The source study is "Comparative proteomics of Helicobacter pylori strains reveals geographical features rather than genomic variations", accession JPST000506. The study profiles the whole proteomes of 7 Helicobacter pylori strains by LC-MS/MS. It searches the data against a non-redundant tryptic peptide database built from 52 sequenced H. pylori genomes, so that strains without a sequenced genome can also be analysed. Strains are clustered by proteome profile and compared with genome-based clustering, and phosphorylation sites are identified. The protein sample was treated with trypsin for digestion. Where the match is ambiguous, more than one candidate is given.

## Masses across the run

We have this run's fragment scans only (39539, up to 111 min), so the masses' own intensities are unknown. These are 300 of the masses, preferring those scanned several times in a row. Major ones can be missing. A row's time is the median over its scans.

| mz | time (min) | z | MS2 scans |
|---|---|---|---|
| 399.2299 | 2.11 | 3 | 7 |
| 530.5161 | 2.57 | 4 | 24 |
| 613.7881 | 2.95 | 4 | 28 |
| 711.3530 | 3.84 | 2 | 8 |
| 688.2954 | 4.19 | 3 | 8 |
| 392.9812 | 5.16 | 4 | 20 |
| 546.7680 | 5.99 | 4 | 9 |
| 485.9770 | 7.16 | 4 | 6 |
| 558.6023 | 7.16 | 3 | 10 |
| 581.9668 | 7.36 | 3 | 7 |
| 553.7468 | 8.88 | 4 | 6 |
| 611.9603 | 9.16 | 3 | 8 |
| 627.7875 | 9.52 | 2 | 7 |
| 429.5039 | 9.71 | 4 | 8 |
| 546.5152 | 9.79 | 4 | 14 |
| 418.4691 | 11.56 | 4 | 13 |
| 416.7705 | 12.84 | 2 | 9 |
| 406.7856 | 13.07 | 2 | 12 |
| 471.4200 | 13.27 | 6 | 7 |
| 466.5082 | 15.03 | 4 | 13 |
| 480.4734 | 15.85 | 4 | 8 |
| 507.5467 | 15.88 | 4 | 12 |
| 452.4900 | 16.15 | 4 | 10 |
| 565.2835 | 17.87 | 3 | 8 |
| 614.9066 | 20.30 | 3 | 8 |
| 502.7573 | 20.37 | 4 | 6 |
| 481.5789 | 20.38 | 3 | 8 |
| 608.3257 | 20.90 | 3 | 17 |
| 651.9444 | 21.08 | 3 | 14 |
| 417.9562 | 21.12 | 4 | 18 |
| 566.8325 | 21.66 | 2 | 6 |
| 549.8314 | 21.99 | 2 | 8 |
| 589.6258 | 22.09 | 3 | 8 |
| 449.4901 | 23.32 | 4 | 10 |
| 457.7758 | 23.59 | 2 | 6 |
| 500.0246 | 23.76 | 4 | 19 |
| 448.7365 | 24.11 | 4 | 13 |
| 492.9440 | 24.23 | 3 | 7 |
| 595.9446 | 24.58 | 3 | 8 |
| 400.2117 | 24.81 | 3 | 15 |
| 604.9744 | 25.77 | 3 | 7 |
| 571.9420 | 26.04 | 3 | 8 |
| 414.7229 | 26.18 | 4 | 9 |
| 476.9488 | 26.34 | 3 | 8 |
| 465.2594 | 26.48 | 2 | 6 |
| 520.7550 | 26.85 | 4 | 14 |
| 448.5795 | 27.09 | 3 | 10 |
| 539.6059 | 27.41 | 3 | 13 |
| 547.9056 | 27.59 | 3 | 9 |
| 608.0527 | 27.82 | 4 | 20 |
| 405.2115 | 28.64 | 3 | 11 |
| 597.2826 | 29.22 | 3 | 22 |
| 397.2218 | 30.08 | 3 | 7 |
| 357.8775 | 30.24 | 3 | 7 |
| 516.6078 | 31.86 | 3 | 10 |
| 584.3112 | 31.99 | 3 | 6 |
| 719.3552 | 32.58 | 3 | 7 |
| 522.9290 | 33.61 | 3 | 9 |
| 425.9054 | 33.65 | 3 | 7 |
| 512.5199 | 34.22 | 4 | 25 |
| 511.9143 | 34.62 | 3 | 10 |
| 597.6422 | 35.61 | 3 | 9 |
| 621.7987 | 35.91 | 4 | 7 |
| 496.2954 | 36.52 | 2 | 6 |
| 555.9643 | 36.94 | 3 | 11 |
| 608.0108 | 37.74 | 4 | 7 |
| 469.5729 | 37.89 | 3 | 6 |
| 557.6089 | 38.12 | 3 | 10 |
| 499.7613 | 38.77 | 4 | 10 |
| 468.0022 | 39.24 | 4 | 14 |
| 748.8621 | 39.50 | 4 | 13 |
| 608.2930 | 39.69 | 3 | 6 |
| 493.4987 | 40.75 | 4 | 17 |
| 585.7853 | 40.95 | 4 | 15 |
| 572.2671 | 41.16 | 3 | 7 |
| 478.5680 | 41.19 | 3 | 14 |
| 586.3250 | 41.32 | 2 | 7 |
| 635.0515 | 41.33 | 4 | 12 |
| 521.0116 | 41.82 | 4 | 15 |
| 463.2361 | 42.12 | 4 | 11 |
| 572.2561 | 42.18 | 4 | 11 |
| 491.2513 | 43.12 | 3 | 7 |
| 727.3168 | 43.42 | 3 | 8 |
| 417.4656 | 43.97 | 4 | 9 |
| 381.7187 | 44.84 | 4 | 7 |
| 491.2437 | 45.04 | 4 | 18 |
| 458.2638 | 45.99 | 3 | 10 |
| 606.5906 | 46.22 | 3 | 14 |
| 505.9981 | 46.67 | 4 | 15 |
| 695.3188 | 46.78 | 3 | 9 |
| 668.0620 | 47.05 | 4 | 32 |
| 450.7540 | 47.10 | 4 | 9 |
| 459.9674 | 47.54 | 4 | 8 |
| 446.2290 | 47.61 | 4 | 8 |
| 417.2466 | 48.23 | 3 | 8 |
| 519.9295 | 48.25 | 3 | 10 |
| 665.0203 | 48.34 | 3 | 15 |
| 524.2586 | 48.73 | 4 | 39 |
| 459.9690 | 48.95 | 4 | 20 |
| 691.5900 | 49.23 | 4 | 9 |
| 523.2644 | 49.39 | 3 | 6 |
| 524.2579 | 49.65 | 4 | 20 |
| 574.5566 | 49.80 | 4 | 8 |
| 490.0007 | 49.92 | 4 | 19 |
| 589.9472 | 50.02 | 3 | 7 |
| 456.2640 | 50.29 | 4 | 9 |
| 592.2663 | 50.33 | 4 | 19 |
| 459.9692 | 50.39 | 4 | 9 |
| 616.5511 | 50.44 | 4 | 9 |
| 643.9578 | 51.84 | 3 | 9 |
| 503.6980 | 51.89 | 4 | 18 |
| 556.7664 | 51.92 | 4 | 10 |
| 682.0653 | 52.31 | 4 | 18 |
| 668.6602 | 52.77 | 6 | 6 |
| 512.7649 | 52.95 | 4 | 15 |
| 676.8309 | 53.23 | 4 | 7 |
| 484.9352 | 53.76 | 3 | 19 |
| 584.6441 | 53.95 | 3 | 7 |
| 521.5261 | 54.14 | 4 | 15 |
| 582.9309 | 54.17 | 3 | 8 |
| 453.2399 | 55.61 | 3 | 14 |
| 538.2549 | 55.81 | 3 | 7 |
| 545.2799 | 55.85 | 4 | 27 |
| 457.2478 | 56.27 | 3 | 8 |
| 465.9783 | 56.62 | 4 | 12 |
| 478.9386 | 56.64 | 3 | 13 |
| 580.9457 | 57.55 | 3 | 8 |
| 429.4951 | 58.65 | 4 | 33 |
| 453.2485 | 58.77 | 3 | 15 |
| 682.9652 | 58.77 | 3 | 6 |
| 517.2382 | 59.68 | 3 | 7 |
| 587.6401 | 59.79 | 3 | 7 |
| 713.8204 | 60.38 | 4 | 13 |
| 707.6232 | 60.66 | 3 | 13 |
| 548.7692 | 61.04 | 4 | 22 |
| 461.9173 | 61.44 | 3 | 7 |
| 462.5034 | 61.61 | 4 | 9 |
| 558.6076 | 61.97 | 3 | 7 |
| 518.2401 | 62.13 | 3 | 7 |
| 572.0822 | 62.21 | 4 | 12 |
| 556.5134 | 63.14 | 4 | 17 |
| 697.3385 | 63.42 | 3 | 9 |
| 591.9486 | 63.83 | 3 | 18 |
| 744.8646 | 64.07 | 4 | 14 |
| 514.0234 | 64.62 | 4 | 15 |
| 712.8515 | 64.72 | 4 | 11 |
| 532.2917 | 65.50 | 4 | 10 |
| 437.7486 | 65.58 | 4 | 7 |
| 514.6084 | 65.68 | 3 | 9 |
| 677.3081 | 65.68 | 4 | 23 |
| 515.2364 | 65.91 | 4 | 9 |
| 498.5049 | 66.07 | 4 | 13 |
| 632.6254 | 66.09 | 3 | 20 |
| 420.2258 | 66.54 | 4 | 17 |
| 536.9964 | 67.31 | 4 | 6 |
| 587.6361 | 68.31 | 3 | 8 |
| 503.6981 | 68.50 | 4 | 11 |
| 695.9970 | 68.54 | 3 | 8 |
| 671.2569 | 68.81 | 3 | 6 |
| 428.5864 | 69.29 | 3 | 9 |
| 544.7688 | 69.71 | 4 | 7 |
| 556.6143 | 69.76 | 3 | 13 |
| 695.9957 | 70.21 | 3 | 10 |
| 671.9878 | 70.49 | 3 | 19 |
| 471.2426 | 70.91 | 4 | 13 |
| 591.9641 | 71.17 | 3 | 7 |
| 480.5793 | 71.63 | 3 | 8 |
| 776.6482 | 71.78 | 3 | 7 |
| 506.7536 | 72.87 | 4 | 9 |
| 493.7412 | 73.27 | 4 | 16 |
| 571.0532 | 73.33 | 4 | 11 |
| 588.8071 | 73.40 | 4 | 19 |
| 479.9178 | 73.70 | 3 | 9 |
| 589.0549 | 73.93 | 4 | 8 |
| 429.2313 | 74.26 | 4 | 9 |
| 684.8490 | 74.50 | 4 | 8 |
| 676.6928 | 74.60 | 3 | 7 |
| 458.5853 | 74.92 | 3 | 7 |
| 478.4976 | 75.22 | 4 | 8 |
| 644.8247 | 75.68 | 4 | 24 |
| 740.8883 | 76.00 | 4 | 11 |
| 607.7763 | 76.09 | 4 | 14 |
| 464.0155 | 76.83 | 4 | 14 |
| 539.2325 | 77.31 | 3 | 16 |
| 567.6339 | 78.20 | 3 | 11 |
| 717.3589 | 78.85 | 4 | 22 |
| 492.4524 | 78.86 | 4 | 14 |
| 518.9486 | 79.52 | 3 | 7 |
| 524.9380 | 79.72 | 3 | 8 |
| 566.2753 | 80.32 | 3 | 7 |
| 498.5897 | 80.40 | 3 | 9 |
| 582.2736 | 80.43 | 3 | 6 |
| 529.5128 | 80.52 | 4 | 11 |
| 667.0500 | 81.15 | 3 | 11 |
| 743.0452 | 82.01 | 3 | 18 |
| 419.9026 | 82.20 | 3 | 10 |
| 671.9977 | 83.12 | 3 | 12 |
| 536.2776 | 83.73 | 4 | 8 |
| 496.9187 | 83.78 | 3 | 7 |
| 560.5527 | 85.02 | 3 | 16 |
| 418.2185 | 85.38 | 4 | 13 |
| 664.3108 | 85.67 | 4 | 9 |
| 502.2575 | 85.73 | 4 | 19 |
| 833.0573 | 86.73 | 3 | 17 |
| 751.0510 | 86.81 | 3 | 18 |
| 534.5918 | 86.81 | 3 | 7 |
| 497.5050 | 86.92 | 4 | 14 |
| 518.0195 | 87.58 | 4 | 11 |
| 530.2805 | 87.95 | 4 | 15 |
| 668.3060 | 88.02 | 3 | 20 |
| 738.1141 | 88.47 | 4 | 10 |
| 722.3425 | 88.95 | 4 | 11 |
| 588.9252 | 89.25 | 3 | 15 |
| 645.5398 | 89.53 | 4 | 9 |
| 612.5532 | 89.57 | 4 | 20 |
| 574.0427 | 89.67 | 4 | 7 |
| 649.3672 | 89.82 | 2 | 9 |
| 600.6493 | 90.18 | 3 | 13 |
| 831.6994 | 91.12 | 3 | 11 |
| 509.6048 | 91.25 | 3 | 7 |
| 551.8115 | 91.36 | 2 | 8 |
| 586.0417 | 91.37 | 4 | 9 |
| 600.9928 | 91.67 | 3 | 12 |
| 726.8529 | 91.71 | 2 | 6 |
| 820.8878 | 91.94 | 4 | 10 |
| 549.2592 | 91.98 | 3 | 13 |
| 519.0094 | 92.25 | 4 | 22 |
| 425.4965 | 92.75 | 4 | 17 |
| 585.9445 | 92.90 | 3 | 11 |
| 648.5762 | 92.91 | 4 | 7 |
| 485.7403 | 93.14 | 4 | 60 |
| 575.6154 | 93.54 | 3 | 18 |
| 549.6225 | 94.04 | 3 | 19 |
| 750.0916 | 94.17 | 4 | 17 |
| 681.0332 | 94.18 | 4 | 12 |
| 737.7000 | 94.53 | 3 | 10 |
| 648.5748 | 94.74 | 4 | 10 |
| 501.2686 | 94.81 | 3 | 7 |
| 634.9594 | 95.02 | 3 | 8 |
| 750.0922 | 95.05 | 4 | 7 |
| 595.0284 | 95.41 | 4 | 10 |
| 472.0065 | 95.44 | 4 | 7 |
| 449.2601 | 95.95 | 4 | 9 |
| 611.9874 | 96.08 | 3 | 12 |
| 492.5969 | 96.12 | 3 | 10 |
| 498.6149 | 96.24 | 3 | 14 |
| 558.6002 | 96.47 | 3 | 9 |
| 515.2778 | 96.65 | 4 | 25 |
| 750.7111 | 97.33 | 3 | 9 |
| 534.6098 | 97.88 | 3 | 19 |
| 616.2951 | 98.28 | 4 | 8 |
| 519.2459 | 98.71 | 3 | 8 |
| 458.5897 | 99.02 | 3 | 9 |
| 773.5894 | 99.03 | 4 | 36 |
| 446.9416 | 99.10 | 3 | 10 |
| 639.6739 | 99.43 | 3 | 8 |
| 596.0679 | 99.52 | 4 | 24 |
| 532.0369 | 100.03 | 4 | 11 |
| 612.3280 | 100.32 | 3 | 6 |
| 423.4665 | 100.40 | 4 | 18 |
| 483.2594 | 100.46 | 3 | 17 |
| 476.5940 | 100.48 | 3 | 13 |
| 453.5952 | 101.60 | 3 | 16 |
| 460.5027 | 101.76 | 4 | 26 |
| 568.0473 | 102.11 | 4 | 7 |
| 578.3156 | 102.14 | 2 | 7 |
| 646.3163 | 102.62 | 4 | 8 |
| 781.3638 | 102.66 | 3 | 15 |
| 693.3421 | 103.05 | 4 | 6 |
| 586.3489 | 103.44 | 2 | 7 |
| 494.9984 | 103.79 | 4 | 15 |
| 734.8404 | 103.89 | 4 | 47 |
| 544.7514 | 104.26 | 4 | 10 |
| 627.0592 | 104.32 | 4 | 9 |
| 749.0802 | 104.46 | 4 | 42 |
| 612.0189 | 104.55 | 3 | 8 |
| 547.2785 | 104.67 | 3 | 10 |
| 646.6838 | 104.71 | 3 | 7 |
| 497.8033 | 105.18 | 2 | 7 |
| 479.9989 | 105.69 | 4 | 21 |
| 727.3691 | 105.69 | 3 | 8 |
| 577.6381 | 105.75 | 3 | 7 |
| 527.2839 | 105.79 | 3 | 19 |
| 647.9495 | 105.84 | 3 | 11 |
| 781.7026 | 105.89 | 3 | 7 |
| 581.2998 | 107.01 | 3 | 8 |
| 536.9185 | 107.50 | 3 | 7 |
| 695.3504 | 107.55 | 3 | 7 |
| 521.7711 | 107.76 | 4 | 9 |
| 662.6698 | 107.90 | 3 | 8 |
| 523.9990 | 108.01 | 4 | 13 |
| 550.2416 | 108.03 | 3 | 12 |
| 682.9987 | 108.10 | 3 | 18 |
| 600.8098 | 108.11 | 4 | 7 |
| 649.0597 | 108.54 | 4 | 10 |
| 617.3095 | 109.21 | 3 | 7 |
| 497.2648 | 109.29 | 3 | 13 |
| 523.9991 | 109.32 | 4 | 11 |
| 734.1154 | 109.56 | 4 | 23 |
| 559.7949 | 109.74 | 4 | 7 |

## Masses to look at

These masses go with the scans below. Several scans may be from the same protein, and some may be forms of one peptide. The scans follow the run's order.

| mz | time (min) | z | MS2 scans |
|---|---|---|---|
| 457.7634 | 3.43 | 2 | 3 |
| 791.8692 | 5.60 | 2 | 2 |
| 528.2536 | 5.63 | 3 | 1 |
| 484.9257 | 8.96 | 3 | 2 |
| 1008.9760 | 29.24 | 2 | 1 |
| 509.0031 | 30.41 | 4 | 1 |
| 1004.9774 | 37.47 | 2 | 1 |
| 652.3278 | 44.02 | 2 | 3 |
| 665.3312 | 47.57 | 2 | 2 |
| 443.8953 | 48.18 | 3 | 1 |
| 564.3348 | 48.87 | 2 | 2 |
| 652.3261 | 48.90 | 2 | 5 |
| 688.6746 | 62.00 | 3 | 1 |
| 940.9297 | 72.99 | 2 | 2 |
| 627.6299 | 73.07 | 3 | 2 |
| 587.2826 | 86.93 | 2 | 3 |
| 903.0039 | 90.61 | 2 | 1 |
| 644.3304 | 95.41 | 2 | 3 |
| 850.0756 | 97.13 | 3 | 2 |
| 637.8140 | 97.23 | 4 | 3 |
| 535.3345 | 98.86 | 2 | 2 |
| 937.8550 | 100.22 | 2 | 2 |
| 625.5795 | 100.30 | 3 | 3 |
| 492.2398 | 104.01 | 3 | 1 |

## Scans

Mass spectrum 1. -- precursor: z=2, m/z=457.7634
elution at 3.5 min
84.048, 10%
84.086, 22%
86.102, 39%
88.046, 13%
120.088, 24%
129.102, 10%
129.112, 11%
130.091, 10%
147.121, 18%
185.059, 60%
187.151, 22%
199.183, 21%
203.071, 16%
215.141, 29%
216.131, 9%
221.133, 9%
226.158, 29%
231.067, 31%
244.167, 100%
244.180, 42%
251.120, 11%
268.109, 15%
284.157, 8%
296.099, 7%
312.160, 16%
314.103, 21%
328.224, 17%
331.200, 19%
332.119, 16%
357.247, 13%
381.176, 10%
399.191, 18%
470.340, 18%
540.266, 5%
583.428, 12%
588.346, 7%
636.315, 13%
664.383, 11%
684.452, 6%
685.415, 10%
Interpreted peaks: 244.167 is y2, 357.247 is y3, 470.340 is y4, 583.428 is y5, 684.452 is y6, 231.067 is b2, 332.119 is b3, 129.102 is y1-H2O, 130.091 is y1-NH3, 226.158 is y2-H2O, 314.103 is b3-H2O, 540.266 is b5-H2O, 203.071 is a2, 328.224 is internal TIL
First choice: DDTILIPK
Conf.: 0.99
Protein: Flagellar M-ring protein (fliF, A0A7K1NYT6)

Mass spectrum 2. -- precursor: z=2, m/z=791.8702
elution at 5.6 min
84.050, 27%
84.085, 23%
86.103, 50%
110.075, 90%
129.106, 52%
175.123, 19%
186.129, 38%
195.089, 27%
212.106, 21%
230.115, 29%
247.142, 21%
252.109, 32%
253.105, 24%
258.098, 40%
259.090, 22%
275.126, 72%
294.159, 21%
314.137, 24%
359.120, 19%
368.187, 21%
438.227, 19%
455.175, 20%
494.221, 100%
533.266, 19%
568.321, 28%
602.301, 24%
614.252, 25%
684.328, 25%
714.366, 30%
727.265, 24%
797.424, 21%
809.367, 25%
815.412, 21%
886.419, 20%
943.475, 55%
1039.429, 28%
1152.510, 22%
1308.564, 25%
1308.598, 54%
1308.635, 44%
Interpreted peaks: 175.123 is y1, 494.221 is y4, 809.367 is y7, 1308.635 is y12, 275.126 is b2, 314.137 is b3-H2O, 110.075 is a1, 294.159 is internal HGV
First choice: HHGVIETSLDMGMR
Conf.: 0.90
Protein: Small ribosomal subunit protein bS6 (rpsF, P56013)

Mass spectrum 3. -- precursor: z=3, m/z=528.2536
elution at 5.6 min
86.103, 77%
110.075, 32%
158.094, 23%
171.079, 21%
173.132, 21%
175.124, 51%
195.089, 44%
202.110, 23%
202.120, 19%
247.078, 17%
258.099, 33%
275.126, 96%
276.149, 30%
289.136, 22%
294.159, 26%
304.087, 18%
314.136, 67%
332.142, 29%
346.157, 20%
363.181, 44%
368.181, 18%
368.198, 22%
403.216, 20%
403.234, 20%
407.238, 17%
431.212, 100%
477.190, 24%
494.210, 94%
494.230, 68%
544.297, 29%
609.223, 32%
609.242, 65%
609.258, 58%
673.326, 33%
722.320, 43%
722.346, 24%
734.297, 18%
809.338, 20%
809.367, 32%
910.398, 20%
Same neutral mass as scan 2, in a different charge state and at about the same time. Recurring here: scan 2's b2, y1, y4 and y7.
Interpreted peaks: 175.124 is y1, 363.181 is y3, 494.230 is y4, 609.242 is y5, 722.320 is y6, 809.367 is y7, 910.398 is y8, 275.126 is b2, 332.142 is b3, 431.212 is b4, 544.297 is b5, 673.326 is b6, 158.094 is y1-NH3, 289.136 is y2-NH3, 346.157 is y3-NH3, 477.190 is y4-NH3, 314.136 is b3-H2O, 110.075 is a1, 403.216 is a4, 195.089 is internal HG, 247.078 is internal DM, 294.159 is internal HGV, 407.238 is internal HGVI
First choice: HHGVIETSLDMGMR
Conf.: 0.99
Protein: Small ribosomal subunit protein bS6 (rpsF, P56013)

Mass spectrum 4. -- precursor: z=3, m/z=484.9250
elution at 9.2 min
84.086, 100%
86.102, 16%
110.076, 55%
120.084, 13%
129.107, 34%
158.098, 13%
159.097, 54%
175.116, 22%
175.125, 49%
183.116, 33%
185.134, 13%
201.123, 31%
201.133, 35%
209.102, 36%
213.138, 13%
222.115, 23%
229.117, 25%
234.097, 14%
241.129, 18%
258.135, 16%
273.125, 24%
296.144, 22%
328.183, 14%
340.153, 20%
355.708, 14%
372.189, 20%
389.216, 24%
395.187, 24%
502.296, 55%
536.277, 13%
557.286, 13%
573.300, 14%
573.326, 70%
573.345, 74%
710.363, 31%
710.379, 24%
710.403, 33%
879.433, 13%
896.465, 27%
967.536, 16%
Interpreted peaks: 175.116 is y1, 389.216 is y3, 502.296 is y4, 573.345 is y5, 710.403 is y6, 355.708 is y6++, 896.465 is y7, 967.536 is y8, 258.135 is b2, 557.286 is b5, 372.189 is b6++, 158.098 is y1-NH3, 273.125 is y2-NH3, 879.433 is y7-NH3, 573.300 is b10-H2O++, 328.183 is internal LVD, 395.187 is internal AWH
First choice: KEVEAWHALVDR
Conf.: 0.99
Protein: Small ribosomal subunit protein bS6 (rpsF, P56013)

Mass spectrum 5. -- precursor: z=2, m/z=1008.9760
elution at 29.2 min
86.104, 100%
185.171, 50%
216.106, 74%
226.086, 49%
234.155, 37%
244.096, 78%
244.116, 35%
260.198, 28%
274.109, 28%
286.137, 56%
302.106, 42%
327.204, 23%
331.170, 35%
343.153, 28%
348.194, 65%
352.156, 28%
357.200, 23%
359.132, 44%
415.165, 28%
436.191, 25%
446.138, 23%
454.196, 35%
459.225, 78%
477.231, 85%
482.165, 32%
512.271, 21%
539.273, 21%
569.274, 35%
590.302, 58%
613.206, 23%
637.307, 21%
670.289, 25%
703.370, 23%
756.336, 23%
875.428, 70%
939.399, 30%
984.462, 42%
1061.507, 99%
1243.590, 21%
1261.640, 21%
Interpreted peaks: 348.194 is y3, 477.231 is y4, 590.302 is y5, 703.370 is y6, 875.428 is y8, 1061.507 is y10, 1261.640 is y12, 327.204 is b3, 756.336 is b7, 331.170 is y3-NH3, 459.225 is y4-H2O, 1243.590 is y12-H2O, 185.171 is a2, 226.086 is internal GEG-H2O, 244.096 is internal GEG, 286.137 is internal GDI
First choice: IVNENGESIGEGDILENSK
Conf.: 0.45
Also possible: IVNENGESLGEGDILENSK - 0.45
The sequence fits with Ile and with Leu.
Protein: Flagellar M-ring protein (fliF, A0A7K1NYT6)

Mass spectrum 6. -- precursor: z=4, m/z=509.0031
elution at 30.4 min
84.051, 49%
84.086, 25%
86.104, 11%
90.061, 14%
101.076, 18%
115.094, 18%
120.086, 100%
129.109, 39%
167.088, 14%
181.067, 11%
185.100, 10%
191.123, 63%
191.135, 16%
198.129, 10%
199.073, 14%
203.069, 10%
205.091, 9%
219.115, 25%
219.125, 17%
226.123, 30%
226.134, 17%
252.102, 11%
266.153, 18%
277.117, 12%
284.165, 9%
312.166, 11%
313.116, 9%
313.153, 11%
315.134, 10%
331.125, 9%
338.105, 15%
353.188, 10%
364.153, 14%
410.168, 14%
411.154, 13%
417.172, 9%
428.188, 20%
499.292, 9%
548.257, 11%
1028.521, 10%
Interpreted peaks: 219.115 is b2, 548.257 is b5, 315.134 is y3-H2O, 417.172 is b4-H2O, 1028.521 is b10-H2O, 191.123 is a2
First choice: AFESLKPSVSVPQSDQQDA
Conf.: 0.60
Protein: Phosphate acyltransferase (plsX, A0ABD7CAS5), if the peptide is right

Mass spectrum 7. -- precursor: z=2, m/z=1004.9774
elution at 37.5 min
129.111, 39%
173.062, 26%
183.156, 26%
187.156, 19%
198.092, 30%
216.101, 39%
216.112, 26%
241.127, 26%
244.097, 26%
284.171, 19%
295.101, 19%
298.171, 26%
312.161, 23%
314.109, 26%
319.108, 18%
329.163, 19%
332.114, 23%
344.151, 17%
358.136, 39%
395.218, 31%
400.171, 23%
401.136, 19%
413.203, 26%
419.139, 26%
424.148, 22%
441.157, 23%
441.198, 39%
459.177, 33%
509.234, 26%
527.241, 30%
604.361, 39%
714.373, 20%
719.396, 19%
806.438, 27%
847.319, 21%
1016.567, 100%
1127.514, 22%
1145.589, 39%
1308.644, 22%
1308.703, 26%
Interpreted peaks: 604.361 is y5, 719.396 is y6, 806.438 is y7, 1016.567 is y9, 1145.589 is y10, 1308.644 is y11, 173.062 is b2, 244.097 is b3, 358.136 is b4, 459.177 is b5, 441.157 is b5-H2O, 847.319 is b8-NH3, 216.101 is a3, 298.171 is internal PLS, 332.114 is internal SDE, 344.151 is internal GANT, 413.203 is internal PLSD, 419.139 is internal SDES
First choice: DGANTLEYEPLSDESLKK
Conf.: 0.90

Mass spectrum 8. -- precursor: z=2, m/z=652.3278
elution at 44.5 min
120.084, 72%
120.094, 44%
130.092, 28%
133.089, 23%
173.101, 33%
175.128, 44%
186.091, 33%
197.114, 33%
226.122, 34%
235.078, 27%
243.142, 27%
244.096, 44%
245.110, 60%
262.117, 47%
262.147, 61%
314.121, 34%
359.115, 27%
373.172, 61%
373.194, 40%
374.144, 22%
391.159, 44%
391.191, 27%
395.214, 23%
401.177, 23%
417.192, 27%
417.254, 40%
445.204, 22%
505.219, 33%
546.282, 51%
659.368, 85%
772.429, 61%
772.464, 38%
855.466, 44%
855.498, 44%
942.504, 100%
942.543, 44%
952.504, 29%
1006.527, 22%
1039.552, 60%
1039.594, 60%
Interpreted peaks: 417.254 is y3, 546.282 is y4, 659.368 is y5, 772.464 is y6, 1006.527 is y8, 855.498 is y7-CH4SO, 1039.594 is y9-CH4SO
First choice: AEPSM[+15.9949]ILELER
Conf.: 0.90
Protein: a variant or close relative of Small ribosomal subunit protein bS6 (rpsF, P56013)

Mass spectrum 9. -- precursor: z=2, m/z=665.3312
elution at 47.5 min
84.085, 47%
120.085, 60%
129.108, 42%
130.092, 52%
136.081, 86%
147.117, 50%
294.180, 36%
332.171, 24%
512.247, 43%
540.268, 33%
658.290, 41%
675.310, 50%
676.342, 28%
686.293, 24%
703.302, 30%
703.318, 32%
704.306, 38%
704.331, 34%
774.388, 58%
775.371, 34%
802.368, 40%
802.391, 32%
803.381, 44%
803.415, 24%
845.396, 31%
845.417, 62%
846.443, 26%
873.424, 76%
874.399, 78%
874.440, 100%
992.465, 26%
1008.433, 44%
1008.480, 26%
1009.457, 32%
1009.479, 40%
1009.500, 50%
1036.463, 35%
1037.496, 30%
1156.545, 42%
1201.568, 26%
Interpreted peaks: 147.117 is y1, 294.180 is y2, 540.268 is b4, 703.318 is b5, 802.391 is b6, 873.424 is b7, 1036.463 is b8, 1156.545 is y9-NH3, 686.293 is b5-NH3, 774.388 is a6, 1008.480 is a8
First choice: RGYYYVAYFK
Conf.: 0.99
Protein: Small ribosomal subunit protein bS6 (rpsF, P56013)

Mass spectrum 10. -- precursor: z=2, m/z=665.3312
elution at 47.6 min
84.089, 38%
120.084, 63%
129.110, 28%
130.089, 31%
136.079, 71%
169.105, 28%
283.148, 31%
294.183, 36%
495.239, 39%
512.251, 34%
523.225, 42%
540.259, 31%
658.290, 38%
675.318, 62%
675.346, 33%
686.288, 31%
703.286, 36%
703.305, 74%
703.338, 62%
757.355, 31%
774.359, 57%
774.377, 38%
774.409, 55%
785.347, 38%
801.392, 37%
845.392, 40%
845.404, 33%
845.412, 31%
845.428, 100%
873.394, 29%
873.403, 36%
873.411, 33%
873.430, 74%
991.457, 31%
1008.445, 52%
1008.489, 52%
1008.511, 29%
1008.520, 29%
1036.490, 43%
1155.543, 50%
The same precursor as scan 9 and at about the same time. The peaks in common include that scan's b4, b7 and y2.
Interpreted peaks: 294.183 is y2, 540.259 is b4, 873.430 is b7, 1036.490 is b8, 130.089 is y1-NH3, 845.428 is a7, 1008.489 is a8
First choice: RGYYYVAYFK
Conf.: 0.90
Protein: Small ribosomal subunit protein bS6 (rpsF, P56013)

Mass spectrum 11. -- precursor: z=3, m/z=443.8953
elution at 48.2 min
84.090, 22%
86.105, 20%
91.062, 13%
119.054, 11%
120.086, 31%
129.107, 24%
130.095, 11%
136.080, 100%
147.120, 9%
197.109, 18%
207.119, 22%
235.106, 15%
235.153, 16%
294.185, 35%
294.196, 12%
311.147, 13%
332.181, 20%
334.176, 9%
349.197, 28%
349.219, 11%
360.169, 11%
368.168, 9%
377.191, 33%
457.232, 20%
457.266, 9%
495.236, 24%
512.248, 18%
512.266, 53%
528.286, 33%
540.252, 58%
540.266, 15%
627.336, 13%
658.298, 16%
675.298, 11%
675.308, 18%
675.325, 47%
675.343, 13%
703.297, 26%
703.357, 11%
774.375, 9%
Interpreted peaks: 294.185 is y2, 457.232 is y3, 528.286 is y4, 627.336 is y5, 377.191 is b3, 540.252 is b4, 703.297 is b5, 197.109 is b2-NH3, 360.169 is b3-NH3, 349.197 is a3, 675.325 is a5, 334.176 is internal YVA
First choice: RGYYYVAYFK
Conf.: 0.99
Protein: Small ribosomal subunit protein bS6 (rpsF, P56013)

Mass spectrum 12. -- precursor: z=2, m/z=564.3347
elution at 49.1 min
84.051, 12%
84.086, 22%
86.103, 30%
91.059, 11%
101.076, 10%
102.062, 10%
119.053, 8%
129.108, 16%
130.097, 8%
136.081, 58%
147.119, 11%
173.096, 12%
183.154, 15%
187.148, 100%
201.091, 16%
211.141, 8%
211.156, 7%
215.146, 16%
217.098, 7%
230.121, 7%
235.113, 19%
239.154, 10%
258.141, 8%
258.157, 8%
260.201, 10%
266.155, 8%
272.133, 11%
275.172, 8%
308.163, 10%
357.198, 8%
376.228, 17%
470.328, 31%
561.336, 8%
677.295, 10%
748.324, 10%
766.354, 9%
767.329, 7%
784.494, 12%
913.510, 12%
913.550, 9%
Interpreted peaks: 147.119 is y1, 260.201 is y2, 470.328 is y4, 784.494 is y7, 913.550 is y8, 215.146 is b2, 187.148 is a2
First choice: TIESLNPILK
Conf.: 0.90
Protein: Flagellar M-ring protein (fliF, A0A7K1NYT6)

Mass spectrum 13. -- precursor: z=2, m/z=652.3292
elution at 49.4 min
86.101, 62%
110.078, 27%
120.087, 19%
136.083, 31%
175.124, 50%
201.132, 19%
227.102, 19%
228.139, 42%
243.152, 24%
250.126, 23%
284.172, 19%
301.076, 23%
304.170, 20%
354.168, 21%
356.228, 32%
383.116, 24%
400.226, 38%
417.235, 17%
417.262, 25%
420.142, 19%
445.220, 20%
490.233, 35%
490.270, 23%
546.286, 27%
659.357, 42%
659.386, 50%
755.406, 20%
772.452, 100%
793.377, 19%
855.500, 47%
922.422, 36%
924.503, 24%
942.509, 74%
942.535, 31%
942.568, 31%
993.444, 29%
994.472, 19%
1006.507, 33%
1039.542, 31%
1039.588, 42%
Same precursor as scan 8, but 5 min later. Recurring here: scan 8's y4, y6 and y8.
Interpreted peaks: 175.124 is y1, 304.170 is y2, 417.235 is y3, 546.286 is y4, 659.386 is y5, 772.452 is y6, 1006.507 is y8, 400.226 is y3-NH3, 755.406 is y6-NH3, 855.500 is y7-CH4SO, 942.509 is y8-CH4SO, 1039.588 is y9-CH4SO
First choice: AEPSM[+15.9949]ILELER
Conf.: 0.99
Protein: a variant or close relative of Small ribosomal subunit protein bS6 (rpsF, P56013)

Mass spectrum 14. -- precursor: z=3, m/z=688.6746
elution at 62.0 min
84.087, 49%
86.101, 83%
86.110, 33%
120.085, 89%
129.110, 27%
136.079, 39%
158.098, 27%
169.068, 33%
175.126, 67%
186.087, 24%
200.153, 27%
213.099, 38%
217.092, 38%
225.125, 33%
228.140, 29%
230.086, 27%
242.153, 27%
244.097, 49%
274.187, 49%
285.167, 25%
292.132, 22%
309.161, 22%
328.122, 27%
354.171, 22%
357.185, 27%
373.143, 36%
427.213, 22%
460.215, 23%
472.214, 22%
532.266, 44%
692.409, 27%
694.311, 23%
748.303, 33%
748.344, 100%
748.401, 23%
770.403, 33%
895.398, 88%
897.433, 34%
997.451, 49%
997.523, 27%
Interpreted peaks: 274.187 is y2, 532.266 is y4, 748.344 is y6, 895.398 is y7, 357.185 is b6++, 770.403 is b7, 997.523 is b9, 158.098 is y1-NH3, 292.132 is b5-NH3++, 129.110 is imm(R)
First choice: KVEDQLGLNATFSEEEVR
Conf.: 0.90
Protein: Flagellar M-ring protein (fliF, A0A7K1NYT6)

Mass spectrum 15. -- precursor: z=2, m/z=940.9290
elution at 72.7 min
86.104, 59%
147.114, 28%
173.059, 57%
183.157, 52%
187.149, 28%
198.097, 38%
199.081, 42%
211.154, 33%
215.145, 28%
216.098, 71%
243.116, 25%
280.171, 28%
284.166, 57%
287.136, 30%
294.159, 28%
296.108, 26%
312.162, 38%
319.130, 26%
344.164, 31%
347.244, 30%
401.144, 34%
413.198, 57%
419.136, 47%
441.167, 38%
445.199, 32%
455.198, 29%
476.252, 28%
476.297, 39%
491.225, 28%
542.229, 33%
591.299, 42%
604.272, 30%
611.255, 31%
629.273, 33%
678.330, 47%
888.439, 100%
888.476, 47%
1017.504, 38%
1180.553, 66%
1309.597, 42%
Compared with scan 7, this peptide measures about 128.10 Da lighter. The peaks in common include that scan's b2. Moved by the same mass: scan 7's y6 to 591.299 (y5 here), y7 to 678.330 (y6 here), y9 to 888.476 (y8 here), y10 to 1017.504 (y9 here), y11 to 1180.553 (y10 here).
Interpreted peaks: 147.114 is y1, 591.299 is y5, 678.330 is y6, 888.476 is y8, 1017.504 is y9, 1180.553 is y10, 1309.597 is y11, 173.059 is b2, 441.167 is b5-H2O, 216.098 is a3, 287.136 is internal ANT, 413.198 is internal PLSD, 419.136 is internal SDES, 445.199 is internal LSDE, 629.273 is internal PLSDES
First choice: DGANTLEYEPLSDESLK
Conf.: 0.99
Protein: Flagellar M-ring protein (fliF, A0A7K1NYT6)

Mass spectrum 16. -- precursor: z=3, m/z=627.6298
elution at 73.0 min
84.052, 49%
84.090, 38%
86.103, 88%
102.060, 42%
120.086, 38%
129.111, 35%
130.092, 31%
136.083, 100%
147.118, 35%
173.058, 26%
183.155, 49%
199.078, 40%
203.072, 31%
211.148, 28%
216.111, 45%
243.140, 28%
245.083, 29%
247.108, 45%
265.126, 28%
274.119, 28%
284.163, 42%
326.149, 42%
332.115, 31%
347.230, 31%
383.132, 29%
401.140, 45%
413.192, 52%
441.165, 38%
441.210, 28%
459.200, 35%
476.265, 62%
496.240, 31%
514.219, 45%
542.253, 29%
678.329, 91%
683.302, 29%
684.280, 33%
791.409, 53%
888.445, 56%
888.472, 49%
The same neutral mass as scan 15, in a different charge state and at about the same time. Recurring here: that scan's b2, y1, y6 and y8.
Interpreted peaks: 147.118 is y1, 347.230 is y3, 476.265 is y4, 678.329 is y6, 791.409 is y7, 888.472 is y8, 173.058 is b2, 459.200 is b5, 441.165 is b5-H2O, 683.302 is b7-H2O, 684.280 is b7-NH3, 332.115 is internal SDE, 542.253 is internal PLSDE
First choice: DGANTLEYEPLSDESLK
Conf.: 0.99
Protein: Flagellar M-ring protein (fliF, A0A7K1NYT6)

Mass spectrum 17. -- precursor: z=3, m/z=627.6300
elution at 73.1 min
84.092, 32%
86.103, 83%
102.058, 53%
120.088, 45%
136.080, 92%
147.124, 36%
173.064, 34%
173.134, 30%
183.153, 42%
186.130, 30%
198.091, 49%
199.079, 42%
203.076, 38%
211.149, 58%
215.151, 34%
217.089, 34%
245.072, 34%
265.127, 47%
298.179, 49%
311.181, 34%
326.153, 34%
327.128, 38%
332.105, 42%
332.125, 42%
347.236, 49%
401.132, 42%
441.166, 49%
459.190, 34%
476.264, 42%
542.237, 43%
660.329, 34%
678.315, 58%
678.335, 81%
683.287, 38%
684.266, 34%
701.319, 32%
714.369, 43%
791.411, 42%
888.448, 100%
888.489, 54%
Same precursor as scan 16 and at about the same time. Recurring here: scan 16's b5, y3, y4, y6 and y7.
Interpreted peaks: 347.236 is y3, 476.264 is y4, 678.335 is y6, 791.411 is y7, 888.448 is y8, 459.190 is b5, 701.319 is b7, 660.329 is y6-H2O, 441.166 is b5-H2O, 683.287 is b7-H2O, 684.266 is b7-NH3, 298.179 is internal PLS, 332.105 is internal SDE, 102.058 is imm(E)
First choice: DGANTLEYEPLSDESLK
Conf.: 0.90
Protein: Flagellar M-ring protein (fliF, A0A7K1NYT6)

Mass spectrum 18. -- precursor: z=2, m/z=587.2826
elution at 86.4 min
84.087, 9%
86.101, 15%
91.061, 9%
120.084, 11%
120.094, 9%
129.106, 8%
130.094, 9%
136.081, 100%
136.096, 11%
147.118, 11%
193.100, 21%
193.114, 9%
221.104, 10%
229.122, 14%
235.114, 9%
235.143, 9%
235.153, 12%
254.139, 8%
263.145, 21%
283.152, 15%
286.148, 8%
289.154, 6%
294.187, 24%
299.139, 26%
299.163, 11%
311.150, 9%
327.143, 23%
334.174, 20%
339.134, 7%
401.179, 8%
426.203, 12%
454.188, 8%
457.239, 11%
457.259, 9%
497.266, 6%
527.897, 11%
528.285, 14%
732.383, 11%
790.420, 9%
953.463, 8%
Relative to scan 11, this peptide measures about 156.11 Da lighter. The peaks in common include that scan's y2, y3 and y4.
Interpreted peaks: 147.118 is y1, 294.187 is y2, 457.239 is y3, 528.285 is y4, 790.420 is y6, 953.463 is y7, 129.106 is y1-H2O, 193.100 is a2, 120.084 is imm(F)
First choice: GYYYVAYFK
Conf.: 0.99
Protein: Small ribosomal subunit protein bS6 (rpsF, P56013)

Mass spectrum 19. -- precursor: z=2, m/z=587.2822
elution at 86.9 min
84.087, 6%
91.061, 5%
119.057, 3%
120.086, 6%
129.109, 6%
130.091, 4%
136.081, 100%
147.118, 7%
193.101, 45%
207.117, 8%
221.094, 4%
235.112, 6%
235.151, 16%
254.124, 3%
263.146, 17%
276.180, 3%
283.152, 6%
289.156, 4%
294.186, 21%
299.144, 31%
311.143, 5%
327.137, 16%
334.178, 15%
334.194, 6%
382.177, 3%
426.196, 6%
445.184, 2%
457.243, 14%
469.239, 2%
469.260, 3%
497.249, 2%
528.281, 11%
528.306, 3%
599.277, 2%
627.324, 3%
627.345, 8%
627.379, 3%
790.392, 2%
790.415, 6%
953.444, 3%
Same precursor as scan 18. The peaks in common include scan 18's y1, y2, y3, y4, y6 and y7.
Interpreted peaks: 147.118 is y1, 294.186 is y2, 457.243 is y3, 528.281 is y4, 627.345 is y5, 790.415 is y6, 953.444 is y7, 221.094 is b2, 130.091 is y1-NH3, 193.101 is a2, 334.178 is internal YVA, 382.177 is internal AYF, 426.196 is internal YYV
First choice: GYYYVAYFK
Conf.: 0.99
Protein: Small ribosomal subunit protein bS6 (rpsF, P56013)

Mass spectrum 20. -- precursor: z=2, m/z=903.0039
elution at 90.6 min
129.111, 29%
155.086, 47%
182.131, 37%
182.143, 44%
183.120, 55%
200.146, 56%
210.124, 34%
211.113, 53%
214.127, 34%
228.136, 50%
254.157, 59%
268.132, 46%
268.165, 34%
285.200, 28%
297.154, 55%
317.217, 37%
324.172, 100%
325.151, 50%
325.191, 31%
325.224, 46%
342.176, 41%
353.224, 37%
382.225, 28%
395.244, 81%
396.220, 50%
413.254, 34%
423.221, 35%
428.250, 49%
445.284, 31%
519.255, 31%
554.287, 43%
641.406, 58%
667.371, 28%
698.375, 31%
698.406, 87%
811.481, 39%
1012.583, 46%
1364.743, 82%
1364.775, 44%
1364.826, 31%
Interpreted peaks: 317.217 is y3, 445.284 is y4, 641.406 is y6, 698.406 is y7, 811.481 is y8, 1012.583 is y10, 1364.775 is y14, 228.136 is b2, 342.176 is b4, 428.250 is y4-NH3, 210.124 is b2-H2O, 211.113 is b2-NH3, 268.132 is b3-NH3, 324.172 is b4-H2O, 325.151 is b4-NH3, 423.221 is b5-H2O, 200.146 is a2, 268.165 is internal IGP, 325.191 is internal PVQ, 353.224 is internal VPGV, 554.287 is internal PGVVSN
First choice: QVGGVPGVVSNIGPVQGLK
Conf.: 0.99
Protein: Flagellar M-ring protein (fliF, A0A7K1NYT6)

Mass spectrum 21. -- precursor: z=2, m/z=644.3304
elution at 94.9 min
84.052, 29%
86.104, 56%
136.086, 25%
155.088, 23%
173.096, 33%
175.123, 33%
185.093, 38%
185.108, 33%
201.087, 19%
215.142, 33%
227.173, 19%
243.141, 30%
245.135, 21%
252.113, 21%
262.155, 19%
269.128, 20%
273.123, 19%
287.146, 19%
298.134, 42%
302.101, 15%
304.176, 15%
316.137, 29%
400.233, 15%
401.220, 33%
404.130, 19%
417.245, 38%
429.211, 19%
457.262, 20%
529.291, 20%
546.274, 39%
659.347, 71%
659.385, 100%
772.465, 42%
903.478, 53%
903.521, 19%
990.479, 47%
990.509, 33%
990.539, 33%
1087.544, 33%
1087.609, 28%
Relative to scan 8, the neutral mass is about 15.99 Da lighter. The peaks in common include that scan's y3, y4 and y6. Shifted by that mass: scan 8's y8 to 990.539.
Interpreted peaks: 175.123 is y1, 417.245 is y3, 546.274 is y4, 659.385 is y5, 772.465 is y6, 903.478 is y7, 990.539 is y8, 1087.609 is y9, 201.087 is b2, 298.134 is b3, 287.146 is y2-NH3, 400.233 is y3-NH3, 173.096 is a2, 316.137 is internal PSM
First choice: AEPSMILELER
Conf.: 0.99
Protein: a variant or close relative of Small ribosomal subunit protein bS6 (rpsF, P56013)

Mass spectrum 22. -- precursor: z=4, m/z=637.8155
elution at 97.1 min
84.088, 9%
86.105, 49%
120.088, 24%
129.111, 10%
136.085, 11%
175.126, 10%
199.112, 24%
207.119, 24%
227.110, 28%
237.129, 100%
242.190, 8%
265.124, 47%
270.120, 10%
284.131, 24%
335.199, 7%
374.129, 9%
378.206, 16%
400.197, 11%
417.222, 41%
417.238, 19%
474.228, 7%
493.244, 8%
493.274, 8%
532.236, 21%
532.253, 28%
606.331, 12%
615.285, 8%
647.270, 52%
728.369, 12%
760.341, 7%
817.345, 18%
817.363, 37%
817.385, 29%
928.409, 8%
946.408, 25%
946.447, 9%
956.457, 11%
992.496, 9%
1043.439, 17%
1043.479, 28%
Interpreted peaks: 175.126 is y1, 417.222 is y3, 532.253 is y4, 647.270 is y5, 760.341 is y6, 817.385 is y7, 946.408 is y8, 1043.479 is y9, 265.124 is b2, 378.206 is b3, 992.496 is b8, 400.197 is y3-NH3, 928.409 is y8-H2O, 956.457 is y17-H2O++, 237.129 is a2, 242.190 is internal LK, 129.111 is imm(R)
First choice: TYILKDEEIDATIPEGIDDQNR
Conf.: 0.99
Protein: Chaperone protein DnaJ (dnaJ, A0A1Q2PQG5)

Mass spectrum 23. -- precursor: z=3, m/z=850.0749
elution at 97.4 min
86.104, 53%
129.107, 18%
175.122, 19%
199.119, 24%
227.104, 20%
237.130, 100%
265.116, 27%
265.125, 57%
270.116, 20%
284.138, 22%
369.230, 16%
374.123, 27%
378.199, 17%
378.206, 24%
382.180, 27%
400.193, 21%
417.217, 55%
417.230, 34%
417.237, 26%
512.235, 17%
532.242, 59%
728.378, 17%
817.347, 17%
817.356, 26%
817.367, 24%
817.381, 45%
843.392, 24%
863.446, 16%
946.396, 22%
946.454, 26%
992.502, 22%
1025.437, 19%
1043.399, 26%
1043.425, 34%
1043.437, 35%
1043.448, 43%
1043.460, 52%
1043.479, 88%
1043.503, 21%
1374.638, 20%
Same neutral mass as scan 22, in a different charge state and at about the same time. Shared peaks include that scan's b3, b8, y1, y3, y4, y7, y8 and y9.
Interpreted peaks: 175.122 is y1, 417.217 is y3, 532.242 is y4, 817.381 is y7, 946.396 is y8, 1043.479 is y9, 843.392 is y15++, 265.116 is b2, 378.206 is b3, 863.446 is b7, 992.502 is b8, 400.193 is y3-NH3, 1025.437 is y9-H2O, 1374.638 is b12-H2O, 237.130 is a2, 227.104 is internal PE, 374.123 is internal DEE, 512.235 is internal PEGID
First choice: TYILKDEEIDATIPEGIDDQNR
Conf.: 0.90
Protein: Chaperone protein DnaJ (dnaJ, A0A1Q2PQG5)

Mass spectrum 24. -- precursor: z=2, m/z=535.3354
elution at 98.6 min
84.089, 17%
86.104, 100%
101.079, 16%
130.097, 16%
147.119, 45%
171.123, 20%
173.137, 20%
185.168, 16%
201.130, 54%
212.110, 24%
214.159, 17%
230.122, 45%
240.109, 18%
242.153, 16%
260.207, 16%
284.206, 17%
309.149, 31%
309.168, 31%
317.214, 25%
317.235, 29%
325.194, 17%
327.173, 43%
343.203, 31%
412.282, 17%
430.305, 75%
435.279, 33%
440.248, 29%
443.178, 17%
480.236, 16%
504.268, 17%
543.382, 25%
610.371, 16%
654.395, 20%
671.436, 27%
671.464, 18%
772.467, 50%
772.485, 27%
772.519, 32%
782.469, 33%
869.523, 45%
Interpreted peaks: 147.119 is y1, 260.207 is y2, 317.214 is y3, 430.305 is y4, 543.382 is y5, 671.436 is y6, 772.485 is y7, 869.523 is y8, 435.279 is y8++, 201.130 is b2, 654.395 is y6-NH3, 343.203 is internal TQI, 440.248 is internal PTQI
First choice: LSPTQILGIK
Conf.: 0.99
Protein: Flagellar M-ring protein (fliF, A0A7K1NYT6)

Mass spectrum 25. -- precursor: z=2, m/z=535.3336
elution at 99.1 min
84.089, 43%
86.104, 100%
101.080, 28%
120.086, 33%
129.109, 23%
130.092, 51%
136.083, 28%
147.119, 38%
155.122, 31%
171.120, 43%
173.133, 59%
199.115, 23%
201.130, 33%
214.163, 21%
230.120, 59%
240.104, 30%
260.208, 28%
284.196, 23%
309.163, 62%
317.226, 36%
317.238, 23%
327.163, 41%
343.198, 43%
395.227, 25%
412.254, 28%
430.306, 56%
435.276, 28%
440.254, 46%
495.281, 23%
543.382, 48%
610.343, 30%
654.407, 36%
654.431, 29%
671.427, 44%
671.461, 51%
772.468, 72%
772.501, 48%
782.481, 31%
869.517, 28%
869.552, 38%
Same precursor as scan 24. Shared peaks include scan 24's b2, y1, y2, y4, y5, y7 and y8++.
Interpreted peaks: 147.119 is y1, 260.208 is y2, 317.226 is y3, 430.306 is y4, 543.382 is y5, 671.461 is y6, 772.501 is y7, 869.552 is y8, 435.276 is y8++, 201.130 is b2, 130.092 is y1-NH3, 654.407 is y6-NH3, 173.133 is a2, 284.196 is internal ILG, 343.198 is internal TQI, 412.254 is internal QILG, 440.254 is internal PTQI
First choice: LSPTQILGIK
Conf.: 0.99
Protein: Flagellar M-ring protein (fliF, A0A7K1NYT6)

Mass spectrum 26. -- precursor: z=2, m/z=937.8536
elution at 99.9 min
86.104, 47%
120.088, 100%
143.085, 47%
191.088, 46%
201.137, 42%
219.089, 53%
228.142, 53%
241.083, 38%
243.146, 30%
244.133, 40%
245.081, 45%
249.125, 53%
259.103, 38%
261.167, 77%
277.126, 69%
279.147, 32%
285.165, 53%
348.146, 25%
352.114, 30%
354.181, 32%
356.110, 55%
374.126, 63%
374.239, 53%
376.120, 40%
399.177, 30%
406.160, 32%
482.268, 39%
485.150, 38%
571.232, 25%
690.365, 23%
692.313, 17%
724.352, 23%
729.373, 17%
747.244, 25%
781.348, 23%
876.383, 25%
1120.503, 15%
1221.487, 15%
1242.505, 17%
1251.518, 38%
Interpreted peaks: 374.239 is y3, 876.383 is y7, 1120.503 is y9, 1251.518 is y10, 243.146 is y2-H2O, 244.133 is y2-NH3, 348.146 is b3-H2O, 191.088 is a2
First choice: SMFEEMDEEEDELNK
Conf.: 0.90
Protein: Flagellar M-ring protein (fliF, A0A7K1NYT6)

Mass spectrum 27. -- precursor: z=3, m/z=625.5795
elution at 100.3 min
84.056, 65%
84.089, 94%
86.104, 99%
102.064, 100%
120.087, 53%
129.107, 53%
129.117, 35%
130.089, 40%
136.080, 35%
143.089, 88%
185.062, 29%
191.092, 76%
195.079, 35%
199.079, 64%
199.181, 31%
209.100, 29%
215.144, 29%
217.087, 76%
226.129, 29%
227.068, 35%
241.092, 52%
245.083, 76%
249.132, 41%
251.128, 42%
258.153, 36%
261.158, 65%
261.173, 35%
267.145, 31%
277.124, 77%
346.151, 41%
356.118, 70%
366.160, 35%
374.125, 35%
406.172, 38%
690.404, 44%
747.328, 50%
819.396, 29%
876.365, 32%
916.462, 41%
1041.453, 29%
Interpreted peaks: 261.158 is y2, 747.328 is y6, 876.365 is y7, 366.160 is b3, 130.089 is y1-NH3, 191.092 is a2
First choice: SMFEEMDEEEDELNK
Conf.: 0.90
Protein: Flagellar M-ring protein (fliF, A0A7K1NYT6)

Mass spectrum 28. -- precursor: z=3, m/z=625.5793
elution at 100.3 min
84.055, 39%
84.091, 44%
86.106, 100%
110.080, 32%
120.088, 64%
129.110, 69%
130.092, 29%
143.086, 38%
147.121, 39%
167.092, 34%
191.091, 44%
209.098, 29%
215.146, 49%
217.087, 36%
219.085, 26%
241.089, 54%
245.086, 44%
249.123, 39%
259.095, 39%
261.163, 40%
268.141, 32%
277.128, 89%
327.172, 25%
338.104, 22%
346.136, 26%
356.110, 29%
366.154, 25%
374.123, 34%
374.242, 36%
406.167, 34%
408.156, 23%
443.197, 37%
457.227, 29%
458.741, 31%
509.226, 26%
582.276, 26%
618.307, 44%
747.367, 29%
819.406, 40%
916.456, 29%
Interpreted peaks: 147.121 is y1, 261.163 is y2, 374.242 is y3, 618.307 is y5, 747.367 is y6, 219.085 is b2, 366.154 is b3, 130.092 is y1-NH3, 191.091 is a2
First choice: SMFEEMDEEEDELNK
Conf.: 0.90
Protein: Flagellar M-ring protein (fliF, A0A7K1NYT6)

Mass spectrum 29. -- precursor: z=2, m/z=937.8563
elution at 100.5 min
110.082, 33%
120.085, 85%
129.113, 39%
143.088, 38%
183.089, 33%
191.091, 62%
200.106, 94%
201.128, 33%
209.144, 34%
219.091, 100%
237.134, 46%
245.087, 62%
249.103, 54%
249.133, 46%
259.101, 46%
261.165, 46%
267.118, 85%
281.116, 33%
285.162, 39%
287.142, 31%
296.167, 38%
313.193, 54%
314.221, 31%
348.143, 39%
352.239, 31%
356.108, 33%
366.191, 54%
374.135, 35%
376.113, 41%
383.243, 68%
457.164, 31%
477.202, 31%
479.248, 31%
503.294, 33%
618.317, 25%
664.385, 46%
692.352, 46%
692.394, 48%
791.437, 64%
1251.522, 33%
Interpreted peaks: 261.165 is y2, 503.294 is y4, 618.317 is y5, 1251.522 is y10, 348.143 is b3-H2O, 191.091 is a2
First choice: SMFEEMDEEEDELNK
Conf.: 0.90
Protein: Flagellar M-ring protein (fliF, A0A7K1NYT6)

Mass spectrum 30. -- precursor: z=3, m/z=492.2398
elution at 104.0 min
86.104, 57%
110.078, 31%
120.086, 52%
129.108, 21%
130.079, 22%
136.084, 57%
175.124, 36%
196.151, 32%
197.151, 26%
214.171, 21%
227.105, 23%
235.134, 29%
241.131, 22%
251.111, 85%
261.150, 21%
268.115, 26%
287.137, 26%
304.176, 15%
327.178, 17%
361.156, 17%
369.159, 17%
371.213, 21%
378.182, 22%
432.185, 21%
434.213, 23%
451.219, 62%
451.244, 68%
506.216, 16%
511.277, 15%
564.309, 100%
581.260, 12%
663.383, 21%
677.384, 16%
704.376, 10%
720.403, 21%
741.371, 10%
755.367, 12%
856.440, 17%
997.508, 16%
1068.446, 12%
Interpreted peaks: 175.124 is y1, 451.219 is y3, 564.309 is y4, 663.383 is y5, 720.403 is y6, 997.508 is y9, 287.137 is y2-NH3, 434.213 is y3-NH3
First choice: DYAQGGYGVLFER
Conf.: 0.99
Protein: Flagellar M-ring protein (fliF, A0A7K1NYT6)

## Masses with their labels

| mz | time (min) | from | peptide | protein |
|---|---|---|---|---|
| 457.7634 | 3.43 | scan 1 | DDTILIPK | fliF |
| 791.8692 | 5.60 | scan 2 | HHGVIETSLDMGMR | rpsF |
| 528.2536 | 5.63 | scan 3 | HHGVIETSLDMGMR | rpsF |
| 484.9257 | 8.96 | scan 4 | KEVEAWHALVDR | rpsF |
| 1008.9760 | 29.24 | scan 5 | IVNENGESIGEGDILENSK (I or L uncertain) | fliF |
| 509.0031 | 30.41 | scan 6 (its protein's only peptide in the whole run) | AFESLKPSVSVPQSDQQDA (uncertain) | plsX, if the peptide is right (rests on one peptide) |
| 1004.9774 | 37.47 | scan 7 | DGANTLEYEPLSDESLKK | - |
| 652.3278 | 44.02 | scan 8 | AEPSM[+15.9949]ILELER | a variant or close relative of rpsF |
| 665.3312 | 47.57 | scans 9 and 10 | RGYYYVAYFK | rpsF |
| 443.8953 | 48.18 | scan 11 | RGYYYVAYFK | rpsF |
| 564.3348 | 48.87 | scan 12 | TIESLNPILK | fliF |
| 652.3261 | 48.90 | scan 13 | AEPSM[+15.9949]ILELER | a variant or close relative of rpsF |
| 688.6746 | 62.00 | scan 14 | KVEDQLGLNATFSEEEVR | fliF |
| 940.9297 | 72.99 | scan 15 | DGANTLEYEPLSDESLK | fliF |
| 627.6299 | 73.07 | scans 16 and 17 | DGANTLEYEPLSDESLK | fliF |
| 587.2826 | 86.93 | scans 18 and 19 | GYYYVAYFK | rpsF |
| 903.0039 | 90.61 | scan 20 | QVGGVPGVVSNIGPVQGLK | fliF |
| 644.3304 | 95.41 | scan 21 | AEPSMILELER | a variant or close relative of rpsF |
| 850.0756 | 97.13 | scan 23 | TYILKDEEIDATIPEGIDDQNR | dnaJ |
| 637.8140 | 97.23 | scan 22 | TYILKDEEIDATIPEGIDDQNR | dnaJ |
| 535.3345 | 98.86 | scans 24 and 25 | LSPTQILGIK | fliF |
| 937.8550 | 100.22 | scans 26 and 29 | SMFEEMDEEEDELNK | fliF |
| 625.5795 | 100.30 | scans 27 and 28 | SMFEEMDEEEDELNK | fliF |
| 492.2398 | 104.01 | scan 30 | DYAQGGYGVLFER | fliF |

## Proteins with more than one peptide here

- Scans 1, 5, 12, 14, 15, 16, 17, 20, 24, 25, 26, 27, 28, 29 and 30: 9 peptides of Flagellar M-ring protein (fliF, A0A7K1NYT6). These scans cover residues 48-60, 85-92, 145-154, 188-197, 214-232, 310-328, 380-396, 491-505 and 512-529 of its 567 residues.
- Scans 2, 3, 4, 8, 9, 10, 11, 13, 18, 19 and 21: 5 peptides of Small ribosomal subunit protein bS6 (rpsF, P56013) or of its close relatives.